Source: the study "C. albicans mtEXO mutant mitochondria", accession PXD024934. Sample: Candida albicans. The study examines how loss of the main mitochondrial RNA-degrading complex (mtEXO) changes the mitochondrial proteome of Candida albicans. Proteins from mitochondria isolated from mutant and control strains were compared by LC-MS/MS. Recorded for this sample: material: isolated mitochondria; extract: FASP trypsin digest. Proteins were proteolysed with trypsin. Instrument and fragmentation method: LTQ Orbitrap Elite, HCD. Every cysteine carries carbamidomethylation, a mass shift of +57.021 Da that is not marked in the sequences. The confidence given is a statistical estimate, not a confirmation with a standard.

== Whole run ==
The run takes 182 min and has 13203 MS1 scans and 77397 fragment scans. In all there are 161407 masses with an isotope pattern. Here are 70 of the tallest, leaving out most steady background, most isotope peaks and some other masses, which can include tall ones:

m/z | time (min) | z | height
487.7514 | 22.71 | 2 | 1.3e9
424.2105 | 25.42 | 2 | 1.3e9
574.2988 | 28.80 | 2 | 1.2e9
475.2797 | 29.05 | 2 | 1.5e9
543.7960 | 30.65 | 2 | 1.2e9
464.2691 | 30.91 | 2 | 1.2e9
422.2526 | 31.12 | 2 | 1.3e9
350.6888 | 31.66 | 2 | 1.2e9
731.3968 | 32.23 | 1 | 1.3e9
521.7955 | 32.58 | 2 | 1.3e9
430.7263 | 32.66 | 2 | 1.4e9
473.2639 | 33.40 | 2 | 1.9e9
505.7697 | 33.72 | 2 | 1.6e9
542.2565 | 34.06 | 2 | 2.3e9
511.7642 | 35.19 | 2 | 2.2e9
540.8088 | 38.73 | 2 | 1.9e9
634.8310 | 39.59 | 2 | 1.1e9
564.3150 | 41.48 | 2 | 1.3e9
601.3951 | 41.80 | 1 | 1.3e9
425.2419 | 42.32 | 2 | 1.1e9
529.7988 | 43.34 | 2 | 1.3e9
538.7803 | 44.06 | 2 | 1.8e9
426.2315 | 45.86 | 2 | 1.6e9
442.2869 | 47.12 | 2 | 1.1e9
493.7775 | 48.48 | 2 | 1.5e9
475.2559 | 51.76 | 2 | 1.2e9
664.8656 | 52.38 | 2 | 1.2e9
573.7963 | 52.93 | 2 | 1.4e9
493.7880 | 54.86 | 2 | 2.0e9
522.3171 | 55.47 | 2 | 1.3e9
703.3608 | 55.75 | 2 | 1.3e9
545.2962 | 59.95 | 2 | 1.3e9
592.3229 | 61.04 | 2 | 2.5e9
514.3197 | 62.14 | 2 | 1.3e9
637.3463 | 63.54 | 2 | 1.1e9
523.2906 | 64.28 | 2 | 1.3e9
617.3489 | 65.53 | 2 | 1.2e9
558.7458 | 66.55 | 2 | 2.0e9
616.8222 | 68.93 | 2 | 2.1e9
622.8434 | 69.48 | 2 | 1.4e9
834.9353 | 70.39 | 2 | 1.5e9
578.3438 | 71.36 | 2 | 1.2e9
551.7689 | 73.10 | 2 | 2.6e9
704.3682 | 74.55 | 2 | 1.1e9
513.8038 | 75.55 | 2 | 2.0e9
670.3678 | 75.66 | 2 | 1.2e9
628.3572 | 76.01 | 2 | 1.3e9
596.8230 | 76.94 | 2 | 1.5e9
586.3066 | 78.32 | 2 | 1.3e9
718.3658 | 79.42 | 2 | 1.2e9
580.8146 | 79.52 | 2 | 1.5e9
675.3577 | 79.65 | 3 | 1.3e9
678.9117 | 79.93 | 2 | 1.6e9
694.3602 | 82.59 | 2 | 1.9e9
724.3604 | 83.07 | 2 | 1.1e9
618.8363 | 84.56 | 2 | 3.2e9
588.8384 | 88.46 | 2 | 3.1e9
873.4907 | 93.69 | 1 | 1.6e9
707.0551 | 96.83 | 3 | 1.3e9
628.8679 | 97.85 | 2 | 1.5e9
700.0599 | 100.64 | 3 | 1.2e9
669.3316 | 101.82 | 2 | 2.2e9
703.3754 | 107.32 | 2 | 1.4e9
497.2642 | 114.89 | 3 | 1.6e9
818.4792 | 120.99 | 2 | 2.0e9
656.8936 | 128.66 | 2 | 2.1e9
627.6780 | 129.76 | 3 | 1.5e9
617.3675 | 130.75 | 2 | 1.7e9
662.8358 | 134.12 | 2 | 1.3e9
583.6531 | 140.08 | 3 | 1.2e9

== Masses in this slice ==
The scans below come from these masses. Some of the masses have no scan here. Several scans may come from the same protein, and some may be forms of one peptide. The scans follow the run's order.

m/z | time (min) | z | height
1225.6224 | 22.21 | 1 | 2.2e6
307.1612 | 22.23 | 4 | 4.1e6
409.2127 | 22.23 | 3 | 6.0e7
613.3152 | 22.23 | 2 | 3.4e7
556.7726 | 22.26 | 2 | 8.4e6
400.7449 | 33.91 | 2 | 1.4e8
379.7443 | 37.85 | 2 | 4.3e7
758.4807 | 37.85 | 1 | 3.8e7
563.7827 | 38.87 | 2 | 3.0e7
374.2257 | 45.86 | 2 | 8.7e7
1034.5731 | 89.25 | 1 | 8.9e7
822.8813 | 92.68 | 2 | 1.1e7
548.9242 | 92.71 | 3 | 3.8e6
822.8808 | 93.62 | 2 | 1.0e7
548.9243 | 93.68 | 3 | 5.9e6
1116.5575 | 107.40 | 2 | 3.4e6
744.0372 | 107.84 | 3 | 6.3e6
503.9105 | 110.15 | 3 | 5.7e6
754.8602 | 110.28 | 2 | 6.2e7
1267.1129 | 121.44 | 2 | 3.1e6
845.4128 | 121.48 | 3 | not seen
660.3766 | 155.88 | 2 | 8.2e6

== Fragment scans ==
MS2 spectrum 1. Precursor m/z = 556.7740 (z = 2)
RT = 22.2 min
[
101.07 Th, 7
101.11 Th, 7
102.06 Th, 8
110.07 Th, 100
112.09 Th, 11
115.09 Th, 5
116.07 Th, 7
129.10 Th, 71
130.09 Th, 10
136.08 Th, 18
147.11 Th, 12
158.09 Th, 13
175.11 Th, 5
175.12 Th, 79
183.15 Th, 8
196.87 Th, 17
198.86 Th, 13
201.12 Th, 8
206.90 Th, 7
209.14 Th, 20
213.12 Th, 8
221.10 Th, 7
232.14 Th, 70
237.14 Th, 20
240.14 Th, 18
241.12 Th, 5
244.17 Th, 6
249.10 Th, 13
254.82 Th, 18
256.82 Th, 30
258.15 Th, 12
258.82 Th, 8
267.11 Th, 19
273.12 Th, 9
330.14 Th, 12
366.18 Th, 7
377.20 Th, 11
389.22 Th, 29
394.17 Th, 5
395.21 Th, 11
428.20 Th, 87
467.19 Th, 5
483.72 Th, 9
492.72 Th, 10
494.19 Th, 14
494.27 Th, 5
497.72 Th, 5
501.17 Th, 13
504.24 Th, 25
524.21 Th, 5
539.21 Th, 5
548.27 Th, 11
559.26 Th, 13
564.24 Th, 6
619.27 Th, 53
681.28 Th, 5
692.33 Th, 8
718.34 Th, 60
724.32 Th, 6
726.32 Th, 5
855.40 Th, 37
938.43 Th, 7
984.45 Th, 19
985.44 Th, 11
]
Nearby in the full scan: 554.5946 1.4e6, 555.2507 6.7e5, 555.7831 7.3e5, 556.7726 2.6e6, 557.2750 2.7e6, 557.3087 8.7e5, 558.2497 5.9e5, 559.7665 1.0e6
Labelled peaks: a1 at 101.11, E immonium at 102.06, H immonium at 110.07, R-NH3 immonium at 112.09, y1-NH3 at 158.09, y1 at 175.12, int. HV-CO at 209.14, int. HV at 237.14, b2-H2O at 240.14, b2-NH3 at 241.12, int. EH-H2O at 249.10, b2 at 258.15, int. EH at 267.11, y2-NH3 at 273.12, int. EHV at 366.18, b3-H2O at 377.20, y3 at 389.22, b3 at 395.21, y7++ at 428.20, int. HVDD at 467.19, y8-H2O++ at 483.72, y8++ at 492.72, b4 at 494.27, y4 at 504.24, y5 at 619.27, y6 at 718.34, b6 at 724.32, y7 at 855.40, b8 at 938.43, y8 at 984.45
Candidate: KEHVDDVDR, 0.99

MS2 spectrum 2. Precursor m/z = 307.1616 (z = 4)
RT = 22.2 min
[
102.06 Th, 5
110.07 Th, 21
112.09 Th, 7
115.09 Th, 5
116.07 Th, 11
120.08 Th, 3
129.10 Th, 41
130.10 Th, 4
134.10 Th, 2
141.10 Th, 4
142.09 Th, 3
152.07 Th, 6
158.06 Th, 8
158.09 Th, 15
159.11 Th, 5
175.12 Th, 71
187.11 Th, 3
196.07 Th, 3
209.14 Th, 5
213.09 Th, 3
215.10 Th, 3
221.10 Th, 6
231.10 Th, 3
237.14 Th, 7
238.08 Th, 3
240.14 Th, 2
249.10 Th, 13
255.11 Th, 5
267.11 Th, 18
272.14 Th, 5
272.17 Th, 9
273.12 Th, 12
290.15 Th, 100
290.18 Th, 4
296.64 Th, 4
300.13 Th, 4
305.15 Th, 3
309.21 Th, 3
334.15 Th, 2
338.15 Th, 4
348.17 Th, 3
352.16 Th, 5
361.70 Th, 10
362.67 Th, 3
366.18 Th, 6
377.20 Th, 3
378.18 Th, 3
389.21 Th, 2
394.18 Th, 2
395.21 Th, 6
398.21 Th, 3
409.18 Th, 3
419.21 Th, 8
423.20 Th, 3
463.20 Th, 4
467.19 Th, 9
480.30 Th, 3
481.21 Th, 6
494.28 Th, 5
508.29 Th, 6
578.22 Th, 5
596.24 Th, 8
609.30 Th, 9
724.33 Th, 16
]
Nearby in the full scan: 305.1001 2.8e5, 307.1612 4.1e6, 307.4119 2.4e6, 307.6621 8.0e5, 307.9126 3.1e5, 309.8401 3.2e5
Labelled peaks: E immonium at 102.06, H immonium at 110.07, R-NH3 immonium at 112.09, y1-NH3 at 158.09, y1 at 175.12, int. VD-CO at 187.11, int. HV-CO at 209.14, int. VD at 215.10, int. HV at 237.14, int. EH-H2O at 249.10, int. EH at 267.11, y2-H2O at 272.14, y2-NH3 at 273.12, y2 at 290.15, int. EHV-H2O at 348.17, int. HVD at 352.16, b6++ at 361.70, int. EHV at 366.18, int. KEH-H2O at 377.20, int. KEH at 395.21, b7++ at 419.21, int. HVDD at 467.19, a4 at 480.30, int. EHVD at 481.21, int. KEHV at 494.28, b4 at 508.29
Candidate: IKEHVDDVDR, 0.98

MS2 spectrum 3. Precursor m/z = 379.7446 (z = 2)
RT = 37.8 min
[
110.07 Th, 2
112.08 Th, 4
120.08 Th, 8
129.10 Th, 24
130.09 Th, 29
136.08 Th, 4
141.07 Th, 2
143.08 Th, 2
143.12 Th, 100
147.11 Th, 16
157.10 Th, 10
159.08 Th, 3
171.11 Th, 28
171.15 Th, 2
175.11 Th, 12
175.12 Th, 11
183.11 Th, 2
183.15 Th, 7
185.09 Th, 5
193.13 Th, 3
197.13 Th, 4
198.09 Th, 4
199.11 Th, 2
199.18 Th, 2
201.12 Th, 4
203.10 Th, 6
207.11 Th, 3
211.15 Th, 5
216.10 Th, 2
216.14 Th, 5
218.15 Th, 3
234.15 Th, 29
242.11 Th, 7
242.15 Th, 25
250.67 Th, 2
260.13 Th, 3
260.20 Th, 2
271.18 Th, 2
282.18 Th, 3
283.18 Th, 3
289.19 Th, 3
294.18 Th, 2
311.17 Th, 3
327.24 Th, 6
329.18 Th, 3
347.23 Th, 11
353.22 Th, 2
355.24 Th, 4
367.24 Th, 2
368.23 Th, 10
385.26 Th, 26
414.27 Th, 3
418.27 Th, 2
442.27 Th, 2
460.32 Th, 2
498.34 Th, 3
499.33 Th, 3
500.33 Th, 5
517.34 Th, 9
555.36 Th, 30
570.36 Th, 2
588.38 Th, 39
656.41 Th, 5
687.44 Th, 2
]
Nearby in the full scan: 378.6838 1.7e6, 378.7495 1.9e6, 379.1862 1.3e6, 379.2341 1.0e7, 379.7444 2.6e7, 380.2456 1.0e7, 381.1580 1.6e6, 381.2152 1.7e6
Labelled peaks: y1-H2O at 129.10, y1-NH3 at 130.09, a2 at 143.12, y1 at 147.11, b2 at 171.11, int. IS-H2O at 183.11, int. IS at 201.12, y2-H2O at 216.14, y2 at 234.15, b3 at 242.15, y3 at 347.23, int. AGLI at 355.24, y4 at 460.32, y5-H2O at 499.33, y5 at 517.34, y6-H2O at 570.36, y6 at 588.38, y7 at 687.44
Candidate: AVAGLISK, 0.98
Another precursor seems to contribute: TTGIPLR, charge 2, m/z 379.23; its peaks: y1 at 175.12, b2 at 203.10, b3 at 260.13, y3 at 385.26, y4 at 498.34, y5 at 555.36, y6 at 656.41

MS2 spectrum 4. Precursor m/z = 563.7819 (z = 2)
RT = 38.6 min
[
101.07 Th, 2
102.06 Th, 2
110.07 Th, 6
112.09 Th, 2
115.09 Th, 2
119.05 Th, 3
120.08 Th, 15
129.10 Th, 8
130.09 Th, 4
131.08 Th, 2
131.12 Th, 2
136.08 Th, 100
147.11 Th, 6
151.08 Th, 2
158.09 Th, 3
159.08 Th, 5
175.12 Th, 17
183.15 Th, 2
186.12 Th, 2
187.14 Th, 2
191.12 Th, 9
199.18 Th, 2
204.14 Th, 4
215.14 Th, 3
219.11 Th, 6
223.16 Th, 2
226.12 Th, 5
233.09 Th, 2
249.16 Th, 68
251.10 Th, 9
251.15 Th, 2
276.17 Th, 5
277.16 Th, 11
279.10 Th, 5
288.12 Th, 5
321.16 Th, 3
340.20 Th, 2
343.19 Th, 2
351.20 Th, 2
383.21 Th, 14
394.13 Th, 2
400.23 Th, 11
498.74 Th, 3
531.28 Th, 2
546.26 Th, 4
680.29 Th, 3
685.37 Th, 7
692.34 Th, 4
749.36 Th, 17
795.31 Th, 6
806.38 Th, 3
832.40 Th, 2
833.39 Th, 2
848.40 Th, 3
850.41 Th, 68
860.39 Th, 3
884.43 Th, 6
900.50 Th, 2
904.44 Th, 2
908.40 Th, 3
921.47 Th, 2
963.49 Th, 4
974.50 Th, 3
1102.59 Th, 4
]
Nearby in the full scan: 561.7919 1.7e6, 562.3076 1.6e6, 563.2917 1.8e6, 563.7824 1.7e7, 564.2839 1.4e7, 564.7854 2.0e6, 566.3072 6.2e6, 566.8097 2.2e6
Labelled peaks: Q immonium at 101.07, E immonium at 102.06, R-NH3 immonium at 112.09, int. TG-CO at 131.08, Y immonium at 136.08, y1-NH3 at 158.09, int. TG at 159.08, y1 at 175.12, int. IT-CO at 187.14, int. IT at 215.14, int. PQ at 226.12, a2 at 249.16, b2 at 277.16, int. TGE at 288.12, y3-NH3 at 383.21, y3 at 400.23, b5-H2O at 546.26, y5 at 692.34, y6 at 749.36, b7-H2O at 806.38, y7-H2O at 832.40, y7-NH3 at 833.39, y7 at 850.41, y8 at 963.49
Candidate: YITGEYPQR, 0.99

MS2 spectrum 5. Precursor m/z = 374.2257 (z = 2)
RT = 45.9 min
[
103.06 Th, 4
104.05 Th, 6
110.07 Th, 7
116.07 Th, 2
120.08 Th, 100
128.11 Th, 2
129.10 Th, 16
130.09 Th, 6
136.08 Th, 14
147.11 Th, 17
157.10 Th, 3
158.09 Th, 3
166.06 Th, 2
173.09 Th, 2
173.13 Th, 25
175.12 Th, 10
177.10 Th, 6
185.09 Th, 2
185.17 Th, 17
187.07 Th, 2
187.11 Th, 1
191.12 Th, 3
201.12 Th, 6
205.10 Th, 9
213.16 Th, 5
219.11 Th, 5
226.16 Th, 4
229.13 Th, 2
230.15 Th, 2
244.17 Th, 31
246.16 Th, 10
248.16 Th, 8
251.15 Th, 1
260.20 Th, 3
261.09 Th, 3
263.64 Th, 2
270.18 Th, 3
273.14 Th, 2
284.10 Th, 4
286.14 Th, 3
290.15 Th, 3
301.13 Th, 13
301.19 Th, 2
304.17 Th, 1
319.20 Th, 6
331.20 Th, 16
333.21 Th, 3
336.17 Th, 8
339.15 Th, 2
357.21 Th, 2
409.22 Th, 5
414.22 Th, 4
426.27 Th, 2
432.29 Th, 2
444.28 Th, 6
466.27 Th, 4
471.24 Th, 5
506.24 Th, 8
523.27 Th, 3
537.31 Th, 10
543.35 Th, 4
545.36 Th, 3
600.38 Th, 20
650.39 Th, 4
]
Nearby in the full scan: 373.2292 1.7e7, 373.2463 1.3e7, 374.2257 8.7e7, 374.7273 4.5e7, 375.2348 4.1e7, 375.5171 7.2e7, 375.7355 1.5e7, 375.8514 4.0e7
Labelled peaks: F immonium at 120.08, y1-H2O at 129.10, y1-NH3 at 130.09, y1 at 147.11, int. GV at 157.10, int. IS-CO at 173.13, a2 at 177.10, int. SP at 185.09, int. VI-CO at 185.17, int. IS at 201.12, b2 at 205.10, int. VI at 213.16, y2-H2O at 226.16, y2 at 244.17, int. GVI at 270.18, b3 at 304.17, y3 at 331.20, int. GVIS at 357.21, y4-H2O at 426.27, y4 at 444.28, y5 at 543.35, y6 at 600.38
Candidate: FGVISPK, 0.99

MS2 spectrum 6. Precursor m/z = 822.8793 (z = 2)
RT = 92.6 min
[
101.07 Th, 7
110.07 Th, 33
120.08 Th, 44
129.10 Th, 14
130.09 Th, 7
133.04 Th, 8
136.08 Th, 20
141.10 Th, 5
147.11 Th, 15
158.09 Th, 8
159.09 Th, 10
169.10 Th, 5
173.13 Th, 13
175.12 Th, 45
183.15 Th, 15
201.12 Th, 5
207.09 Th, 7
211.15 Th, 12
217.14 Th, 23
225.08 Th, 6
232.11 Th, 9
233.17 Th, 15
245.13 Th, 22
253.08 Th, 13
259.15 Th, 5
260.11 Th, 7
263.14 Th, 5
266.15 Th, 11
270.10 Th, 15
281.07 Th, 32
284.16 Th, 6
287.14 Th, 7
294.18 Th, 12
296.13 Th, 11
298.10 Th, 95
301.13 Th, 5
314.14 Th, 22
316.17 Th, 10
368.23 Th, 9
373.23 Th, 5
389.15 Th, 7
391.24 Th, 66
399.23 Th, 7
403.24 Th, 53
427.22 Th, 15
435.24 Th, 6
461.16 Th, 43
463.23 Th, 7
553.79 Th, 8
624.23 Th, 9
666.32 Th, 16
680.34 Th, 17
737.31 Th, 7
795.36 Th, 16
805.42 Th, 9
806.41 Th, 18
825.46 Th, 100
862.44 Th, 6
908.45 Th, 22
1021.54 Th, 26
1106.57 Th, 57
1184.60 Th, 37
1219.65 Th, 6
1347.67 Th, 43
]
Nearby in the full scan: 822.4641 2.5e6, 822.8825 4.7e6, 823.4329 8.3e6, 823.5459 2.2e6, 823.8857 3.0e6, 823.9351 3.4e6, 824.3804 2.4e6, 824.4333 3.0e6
Labelled peaks: H immonium at 110.07, F immonium at 120.08, a1 at 133.04, Y immonium at 136.08, y1-NH3 at 158.09, y1 at 175.12, a2 at 270.10, y2-NH3 at 287.14, b2 at 298.10, int. HY at 301.13, b3 at 461.16, b4 at 624.23, y5 at 666.32, b5 at 737.31, y6 at 795.36, y7 at 908.45, y8 at 1021.54, y9 at 1184.60, y10 at 1347.67
Candidate: CHYYLLETFNER, 0.99

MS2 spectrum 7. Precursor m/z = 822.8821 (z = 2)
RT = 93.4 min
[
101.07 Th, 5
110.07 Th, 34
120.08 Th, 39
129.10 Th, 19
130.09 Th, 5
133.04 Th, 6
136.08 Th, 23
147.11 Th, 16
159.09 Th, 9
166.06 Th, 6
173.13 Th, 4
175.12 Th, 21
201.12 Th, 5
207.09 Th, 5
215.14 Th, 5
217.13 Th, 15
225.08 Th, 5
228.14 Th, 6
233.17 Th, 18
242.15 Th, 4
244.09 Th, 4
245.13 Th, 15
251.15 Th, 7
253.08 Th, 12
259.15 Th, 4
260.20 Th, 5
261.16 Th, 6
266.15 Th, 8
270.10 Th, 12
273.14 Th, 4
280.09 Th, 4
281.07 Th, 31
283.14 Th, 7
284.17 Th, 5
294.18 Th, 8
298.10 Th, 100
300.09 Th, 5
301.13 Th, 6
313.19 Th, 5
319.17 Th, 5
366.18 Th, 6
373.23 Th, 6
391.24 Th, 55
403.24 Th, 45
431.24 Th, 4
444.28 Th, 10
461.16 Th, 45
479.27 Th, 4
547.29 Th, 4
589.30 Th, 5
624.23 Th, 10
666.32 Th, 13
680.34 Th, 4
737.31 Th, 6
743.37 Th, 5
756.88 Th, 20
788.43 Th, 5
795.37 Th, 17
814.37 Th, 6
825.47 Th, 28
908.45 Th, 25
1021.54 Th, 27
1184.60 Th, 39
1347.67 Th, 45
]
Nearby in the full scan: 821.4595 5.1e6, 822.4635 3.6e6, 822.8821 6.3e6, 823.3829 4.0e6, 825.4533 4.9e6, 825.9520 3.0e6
The same precursor as scan 6. Shared peaks include scan 6's b5, y1, y5, y6, y7, y8, y9 and y10.
Labelled peaks: H immonium at 110.07, F immonium at 120.08, a1 at 133.04, Y immonium at 136.08, y1 at 175.12, int. NE at 244.09, a2 at 270.10, int. HY-CO at 273.14, b2-H2O at 280.09, b2 at 298.10, int. HY at 301.13, b3 at 461.16, b4 at 624.23, y5 at 666.32, b5 at 737.31, y6 at 795.37, precursor-NH3++ at 814.37, y7 at 908.45, y8 at 1021.54, y9 at 1184.60, y10 at 1347.67
Candidate: CHYYLLETFNER, 0.99

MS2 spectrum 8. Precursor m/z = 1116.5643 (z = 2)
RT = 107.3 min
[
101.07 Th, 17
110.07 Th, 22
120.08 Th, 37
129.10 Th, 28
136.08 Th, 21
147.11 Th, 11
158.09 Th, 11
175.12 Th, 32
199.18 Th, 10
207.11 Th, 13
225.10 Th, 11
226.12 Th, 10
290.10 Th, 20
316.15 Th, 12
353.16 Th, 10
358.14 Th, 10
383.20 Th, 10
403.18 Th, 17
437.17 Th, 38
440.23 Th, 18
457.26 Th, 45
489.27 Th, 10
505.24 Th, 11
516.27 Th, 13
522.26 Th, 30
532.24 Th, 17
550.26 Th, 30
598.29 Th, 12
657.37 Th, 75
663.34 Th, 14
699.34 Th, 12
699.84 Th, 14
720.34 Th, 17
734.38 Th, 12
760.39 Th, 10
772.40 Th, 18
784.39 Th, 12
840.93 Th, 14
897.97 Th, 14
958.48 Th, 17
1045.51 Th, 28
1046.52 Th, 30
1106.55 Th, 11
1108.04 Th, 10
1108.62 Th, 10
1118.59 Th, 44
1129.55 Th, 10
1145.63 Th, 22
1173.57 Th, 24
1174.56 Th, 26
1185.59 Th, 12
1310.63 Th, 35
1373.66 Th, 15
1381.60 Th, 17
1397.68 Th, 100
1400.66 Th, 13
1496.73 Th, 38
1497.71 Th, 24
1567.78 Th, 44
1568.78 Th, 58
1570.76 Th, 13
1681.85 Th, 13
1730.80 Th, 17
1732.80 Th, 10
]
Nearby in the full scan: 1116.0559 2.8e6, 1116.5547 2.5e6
Labelled peaks: Q immonium at 101.07, H immonium at 110.07, F immonium at 120.08, y1-NH3 at 158.09, y1 at 175.12, a2 at 207.11, int. SH at 225.10, int. PQ at 226.12, int. SSD at 290.10, int. SDL at 316.15, int. SHQ at 353.16, y3-NH3 at 383.20, int. SSDL at 403.18, b4 at 437.17, y4-NH3 at 440.23, y4 at 457.26, a5 at 522.26, b5-H2O at 532.24, b5 at 550.26, y6 at 657.37, b6 at 663.34, y12++ at 699.34, y12++ isotope at 699.84, b7 at 734.38, y7 at 772.40, y14++ at 784.39, y15++ at 840.93, y8 at 958.48, y9 at 1045.51, y9 isotope at 1046.52, precursor-H2O++ at 1106.55, y10 at 1173.57, y10 isotope at 1174.56, b11 at 1185.59, y11 at 1310.63, y12 at 1397.68, y13 at 1496.73, y14 at 1567.78, y14 isotope at 1568.78
Candidate: FSSDLIAVSHQSWDSIGPQR selected as M+2, 0.90

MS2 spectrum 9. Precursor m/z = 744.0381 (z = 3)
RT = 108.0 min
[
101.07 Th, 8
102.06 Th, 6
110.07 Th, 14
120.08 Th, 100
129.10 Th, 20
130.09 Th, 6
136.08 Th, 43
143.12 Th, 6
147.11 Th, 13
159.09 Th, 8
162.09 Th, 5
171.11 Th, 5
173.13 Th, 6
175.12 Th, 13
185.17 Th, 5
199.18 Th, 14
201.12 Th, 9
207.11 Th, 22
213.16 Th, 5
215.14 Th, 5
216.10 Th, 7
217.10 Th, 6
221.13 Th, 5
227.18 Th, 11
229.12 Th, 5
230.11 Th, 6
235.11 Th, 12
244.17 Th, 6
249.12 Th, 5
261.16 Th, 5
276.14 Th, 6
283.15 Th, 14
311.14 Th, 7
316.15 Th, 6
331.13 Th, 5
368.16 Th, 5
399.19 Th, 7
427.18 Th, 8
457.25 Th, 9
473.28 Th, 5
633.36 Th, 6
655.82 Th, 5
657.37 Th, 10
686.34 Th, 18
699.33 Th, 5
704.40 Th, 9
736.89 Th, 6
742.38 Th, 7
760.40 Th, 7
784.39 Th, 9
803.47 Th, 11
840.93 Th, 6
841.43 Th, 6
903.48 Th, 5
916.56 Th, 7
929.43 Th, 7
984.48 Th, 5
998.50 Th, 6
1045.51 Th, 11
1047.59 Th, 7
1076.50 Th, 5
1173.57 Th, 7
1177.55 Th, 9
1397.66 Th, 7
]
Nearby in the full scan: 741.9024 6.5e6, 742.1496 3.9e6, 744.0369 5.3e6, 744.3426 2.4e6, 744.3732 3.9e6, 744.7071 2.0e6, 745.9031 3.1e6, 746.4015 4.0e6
Labelled peaks: Q immonium at 101.07, H immonium at 110.07, F immonium at 120.08, W immonium at 159.09, y1 at 175.12, a2 at 207.11, b2-H2O at 217.10, b2 at 235.11, int. SDL at 316.15, y4 at 457.25, y11++ at 655.82, y6 at 657.37, y12++ at 699.33, y14++ at 784.39, y15++ at 840.93, y15++ isotope at 841.43, y18++ at 998.50, y9 at 1045.51, y10 at 1173.57, y12 at 1397.66
Candidate: FSSDLIAVSHQSWDSIGPQR, 0.99

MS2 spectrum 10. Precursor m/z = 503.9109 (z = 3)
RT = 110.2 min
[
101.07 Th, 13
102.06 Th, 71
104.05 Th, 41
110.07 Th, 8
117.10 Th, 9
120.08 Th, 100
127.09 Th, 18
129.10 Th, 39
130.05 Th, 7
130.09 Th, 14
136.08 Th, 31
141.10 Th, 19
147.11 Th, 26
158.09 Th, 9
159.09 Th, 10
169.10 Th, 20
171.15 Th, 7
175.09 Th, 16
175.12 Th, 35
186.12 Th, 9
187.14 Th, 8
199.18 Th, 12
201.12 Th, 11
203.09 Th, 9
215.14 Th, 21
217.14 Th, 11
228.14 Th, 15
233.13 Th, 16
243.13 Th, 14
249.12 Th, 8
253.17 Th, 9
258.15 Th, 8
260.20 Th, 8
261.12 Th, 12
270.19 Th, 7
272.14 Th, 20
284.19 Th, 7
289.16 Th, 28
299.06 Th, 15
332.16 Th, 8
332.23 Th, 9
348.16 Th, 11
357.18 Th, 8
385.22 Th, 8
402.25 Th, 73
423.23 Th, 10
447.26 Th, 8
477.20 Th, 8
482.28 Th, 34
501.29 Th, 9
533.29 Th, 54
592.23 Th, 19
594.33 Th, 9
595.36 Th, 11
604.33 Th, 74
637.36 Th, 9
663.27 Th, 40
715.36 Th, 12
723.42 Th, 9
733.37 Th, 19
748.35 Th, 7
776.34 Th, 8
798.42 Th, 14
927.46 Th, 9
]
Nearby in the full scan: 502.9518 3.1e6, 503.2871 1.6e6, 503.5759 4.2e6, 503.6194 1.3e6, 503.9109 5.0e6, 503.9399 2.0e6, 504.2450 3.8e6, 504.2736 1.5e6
Labelled peaks: E immonium at 102.06, M immonium at 104.05, Y immonium at 136.08, a2 at 141.10, y1-NH3 at 158.09, b2 at 169.10, int. AM-CO at 175.09, y1 at 175.12, int. AM at 203.09, int. LE-CO at 215.14, int. LN at 228.14, int. PY-CO at 233.13, int. LE at 243.13, int. PY at 261.12, y2-NH3 at 272.14, y2 at 289.16, b3 at 332.16, int. PYS at 348.16, y3-NH3 at 385.22, y3 at 402.25, int. PYSE at 477.20, y4 at 533.29, int. PYSED at 592.23, y5 at 604.33, b6 at 663.27, y6-H2O at 715.36, y6 at 733.37, a7 at 748.35, b7 at 776.34
Candidate: APYSEDLEAMLNR selected as M+1, 0.99

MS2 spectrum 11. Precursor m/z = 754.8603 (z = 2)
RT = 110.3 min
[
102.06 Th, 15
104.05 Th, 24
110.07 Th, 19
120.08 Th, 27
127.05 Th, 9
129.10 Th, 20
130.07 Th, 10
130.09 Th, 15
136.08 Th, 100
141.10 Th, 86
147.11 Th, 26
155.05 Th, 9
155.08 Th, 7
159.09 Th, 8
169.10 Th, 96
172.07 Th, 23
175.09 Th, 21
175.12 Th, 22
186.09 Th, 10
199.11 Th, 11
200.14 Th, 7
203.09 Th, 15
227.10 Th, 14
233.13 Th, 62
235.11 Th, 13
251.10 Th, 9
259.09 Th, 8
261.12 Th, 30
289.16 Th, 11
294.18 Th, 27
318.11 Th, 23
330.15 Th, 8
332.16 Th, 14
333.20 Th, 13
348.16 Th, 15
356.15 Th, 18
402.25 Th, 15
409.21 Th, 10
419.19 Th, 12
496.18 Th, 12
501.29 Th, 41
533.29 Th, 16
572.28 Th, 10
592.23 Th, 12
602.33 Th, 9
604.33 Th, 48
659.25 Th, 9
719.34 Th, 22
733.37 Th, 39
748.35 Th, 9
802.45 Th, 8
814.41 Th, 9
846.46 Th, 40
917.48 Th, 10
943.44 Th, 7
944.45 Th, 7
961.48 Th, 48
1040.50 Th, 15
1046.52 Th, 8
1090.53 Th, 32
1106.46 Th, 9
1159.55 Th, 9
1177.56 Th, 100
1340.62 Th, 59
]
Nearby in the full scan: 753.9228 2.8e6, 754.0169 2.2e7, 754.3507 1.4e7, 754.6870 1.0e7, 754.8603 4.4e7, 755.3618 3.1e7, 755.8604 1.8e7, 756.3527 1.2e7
Labelled peaks: E immonium at 102.06, M immonium at 104.05, Y immonium at 136.08, a2 at 141.10, b2 at 169.10, int. AM-CO at 175.09, y1 at 175.12, int. AM at 203.09, int. PY-CO at 233.13, int. YS at 251.10, int. PY at 261.12, y2 at 289.16, int. PYS-H2O at 330.15, b3 at 332.16, int. PYS at 348.16, y3 at 402.25, b4 at 419.19, y4 at 533.29, int. PYSED at 592.23, y5 at 604.33, y12++ at 719.34, y6 at 733.37, y7 at 846.46, y8-NH3 at 944.45, y8 at 961.48, y9 at 1090.53, y10-H2O at 1159.55, y10 at 1177.56, y11 at 1340.62
Candidate: APYSEDLEAMLNR, 0.99

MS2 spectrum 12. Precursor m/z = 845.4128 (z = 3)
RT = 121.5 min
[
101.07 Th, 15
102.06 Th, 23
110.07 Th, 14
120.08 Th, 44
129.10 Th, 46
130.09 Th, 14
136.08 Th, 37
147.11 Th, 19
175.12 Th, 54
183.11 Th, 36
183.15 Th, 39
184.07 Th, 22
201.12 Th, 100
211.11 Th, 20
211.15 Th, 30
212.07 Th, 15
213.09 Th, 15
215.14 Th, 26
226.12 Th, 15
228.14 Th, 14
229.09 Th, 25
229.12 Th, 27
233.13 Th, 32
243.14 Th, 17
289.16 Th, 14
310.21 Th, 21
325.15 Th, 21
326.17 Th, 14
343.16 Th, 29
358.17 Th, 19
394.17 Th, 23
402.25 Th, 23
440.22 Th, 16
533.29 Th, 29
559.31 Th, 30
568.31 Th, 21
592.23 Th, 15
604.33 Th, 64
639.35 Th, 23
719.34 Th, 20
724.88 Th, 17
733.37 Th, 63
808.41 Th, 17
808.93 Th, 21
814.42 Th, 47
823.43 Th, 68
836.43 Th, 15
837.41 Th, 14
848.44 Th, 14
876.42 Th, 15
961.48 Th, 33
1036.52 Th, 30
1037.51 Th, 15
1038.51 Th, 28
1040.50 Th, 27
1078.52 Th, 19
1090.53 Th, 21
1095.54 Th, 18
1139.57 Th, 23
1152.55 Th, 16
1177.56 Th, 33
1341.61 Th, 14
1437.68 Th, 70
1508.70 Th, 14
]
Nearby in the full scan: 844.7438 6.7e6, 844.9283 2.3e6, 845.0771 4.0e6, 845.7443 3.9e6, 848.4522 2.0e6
Labelled peaks: a1 at 102.06, Y immonium at 136.08, y1 at 175.12, int. PL-CO at 183.15, a2 at 201.12, b2-H2O at 211.11, int. PL at 211.15, int. LE-CO at 215.14, int. LN at 228.14, int. NN at 229.09, b2 at 229.12, int. LE at 243.14, y2 at 289.16, b3-H2O at 325.15, b3 at 343.16, y3 at 402.25, int. PLND at 440.22, y4 at 533.29, int. PLNDK at 568.31, int. PYSED at 592.23, y5 at 604.33, y12++ at 719.34, y6 at 733.37, y15++ at 876.42, y8 at 961.48, y18++ at 1038.51, b10-NH3 at 1078.52, y9 at 1090.53, b10 at 1095.54, y20++ at 1152.55, y10 at 1177.56, y12 at 1437.68, y13 at 1508.70
Candidate: EVNNPLNDKAPYSEDLEAMLNR selected as M+2, 0.98

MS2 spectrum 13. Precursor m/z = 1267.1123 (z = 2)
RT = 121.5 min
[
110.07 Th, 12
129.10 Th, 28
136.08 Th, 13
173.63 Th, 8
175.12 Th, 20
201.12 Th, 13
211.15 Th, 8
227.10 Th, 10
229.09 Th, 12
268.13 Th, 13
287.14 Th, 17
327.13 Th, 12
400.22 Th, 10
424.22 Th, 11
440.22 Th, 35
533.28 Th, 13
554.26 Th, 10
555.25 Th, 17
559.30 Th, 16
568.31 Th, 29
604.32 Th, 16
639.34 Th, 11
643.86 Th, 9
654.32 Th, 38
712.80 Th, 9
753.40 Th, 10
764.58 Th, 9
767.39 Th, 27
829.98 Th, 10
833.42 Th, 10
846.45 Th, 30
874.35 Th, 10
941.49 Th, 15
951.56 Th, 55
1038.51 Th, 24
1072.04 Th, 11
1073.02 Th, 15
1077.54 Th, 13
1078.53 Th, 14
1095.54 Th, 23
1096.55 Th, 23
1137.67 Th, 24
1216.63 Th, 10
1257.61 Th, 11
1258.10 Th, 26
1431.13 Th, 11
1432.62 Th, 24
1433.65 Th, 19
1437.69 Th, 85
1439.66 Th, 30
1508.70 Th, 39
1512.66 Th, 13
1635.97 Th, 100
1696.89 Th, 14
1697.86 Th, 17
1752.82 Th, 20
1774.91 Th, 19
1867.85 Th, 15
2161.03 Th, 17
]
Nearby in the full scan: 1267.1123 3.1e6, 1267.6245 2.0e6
Labelled peaks: Y immonium at 136.08, y1 at 175.12, a2 at 201.12, int. PLND at 440.22, y4 at 533.28, b5 at 554.26, int. PLNDK at 568.31, y5 at 604.32, int. PLNDKA at 639.34, y7 at 846.45, y18++ at 1038.51, b10-H2O at 1077.54, b10-NH3 at 1078.53, b10 at 1095.54, b10 isotope at 1096.55, precursor-H2O++ at 1257.61, precursor-NH3++ at 1258.10, y13 at 1508.70
Candidate: EVNNPLNDKAPYSEDLEAMLNR selected as M+1, 0.90

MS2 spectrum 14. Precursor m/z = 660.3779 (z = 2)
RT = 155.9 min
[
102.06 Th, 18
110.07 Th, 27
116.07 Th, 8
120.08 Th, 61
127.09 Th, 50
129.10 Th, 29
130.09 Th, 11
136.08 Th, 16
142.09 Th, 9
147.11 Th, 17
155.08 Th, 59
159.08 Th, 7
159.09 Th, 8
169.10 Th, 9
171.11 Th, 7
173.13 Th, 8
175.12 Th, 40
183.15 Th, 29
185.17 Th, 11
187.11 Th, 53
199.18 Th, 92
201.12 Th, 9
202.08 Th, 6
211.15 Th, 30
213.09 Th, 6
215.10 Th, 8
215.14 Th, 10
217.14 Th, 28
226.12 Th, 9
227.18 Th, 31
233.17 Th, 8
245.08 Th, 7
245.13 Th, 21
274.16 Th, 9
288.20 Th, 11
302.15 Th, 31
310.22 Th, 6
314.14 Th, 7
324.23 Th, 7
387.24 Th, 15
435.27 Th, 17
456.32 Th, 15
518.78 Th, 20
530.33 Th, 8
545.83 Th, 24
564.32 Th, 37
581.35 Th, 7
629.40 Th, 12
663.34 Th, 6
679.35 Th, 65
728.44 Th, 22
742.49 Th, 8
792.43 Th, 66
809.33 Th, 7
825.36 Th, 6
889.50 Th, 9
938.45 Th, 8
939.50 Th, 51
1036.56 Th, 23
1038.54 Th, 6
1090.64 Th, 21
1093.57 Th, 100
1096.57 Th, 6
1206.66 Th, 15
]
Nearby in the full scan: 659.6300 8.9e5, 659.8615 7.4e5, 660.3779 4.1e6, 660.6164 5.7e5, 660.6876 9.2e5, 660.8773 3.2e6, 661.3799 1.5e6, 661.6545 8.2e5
Labelled peaks: E immonium at 102.06, F immonium at 120.08, int. GP-CO at 127.09, int. GP at 155.08, int. LG at 171.11, y1 at 175.12, a2 at 199.18, int. PF-CO at 217.14, b2 at 227.18, int. DE at 245.08, int. PF at 245.13, y2 at 288.20, int. GPF at 302.15, y3 at 435.27, y8++ at 518.78, y4 at 564.32, y5 at 679.35, y6 at 792.43, y7 at 939.50, y8 at 1036.56, y9 at 1093.57, y10 at 1206.66
Candidate: ILGPFIDEFLR, 0.99

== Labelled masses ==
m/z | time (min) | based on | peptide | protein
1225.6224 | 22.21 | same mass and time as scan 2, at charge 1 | IKEHVDDVDR | PXP2
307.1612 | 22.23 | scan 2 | IKEHVDDVDR | PXP2
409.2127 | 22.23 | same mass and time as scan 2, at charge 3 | IKEHVDDVDR | PXP2
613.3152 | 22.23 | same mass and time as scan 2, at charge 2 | IKEHVDDVDR | PXP2
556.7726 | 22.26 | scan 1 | KEHVDDVDR | PXP2
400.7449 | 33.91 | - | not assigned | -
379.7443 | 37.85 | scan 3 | AVAGLISK | PXP2
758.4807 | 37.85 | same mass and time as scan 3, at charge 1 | AVAGLISK | PXP2
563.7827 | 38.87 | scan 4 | YITGEYPQR | PXP2
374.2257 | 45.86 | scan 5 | FGVISPK | PXP2
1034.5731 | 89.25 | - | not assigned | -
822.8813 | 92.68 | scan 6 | CHYYLLETFNER | PXP2
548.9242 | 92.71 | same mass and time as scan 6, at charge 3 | CHYYLLETFNER | PXP2
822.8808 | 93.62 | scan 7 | CHYYLLETFNER | PXP2
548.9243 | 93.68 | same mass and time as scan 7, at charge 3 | CHYYLLETFNER | PXP2
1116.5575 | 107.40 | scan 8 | FSSDLIAVSHQSWDSIGPQR selected as M+2 | PXP2
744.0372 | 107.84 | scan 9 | FSSDLIAVSHQSWDSIGPQR | PXP2
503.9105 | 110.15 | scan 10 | APYSEDLEAMLNR selected as M+1 | PXP2
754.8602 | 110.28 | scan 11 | APYSEDLEAMLNR | PXP2
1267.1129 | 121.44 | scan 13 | EVNNPLNDKAPYSEDLEAMLNR selected as M+1 | PXP2
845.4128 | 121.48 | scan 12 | EVNNPLNDKAPYSEDLEAMLNR selected as M+2 | PXP2
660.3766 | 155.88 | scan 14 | ILGPFIDEFLR | PXP2

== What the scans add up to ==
- Scans 1, 2, 3, 4, 5, 6, 7, 8, 9, 10, 11, 12, 13 and 14: 10 peptides of Acyl-coenzyme A oxidase (PXP2, Q5AJD6). These scans cover residues 523-532, 536-563, 571-582, 609-626, 630-638 and 682-703 of its 724 residues.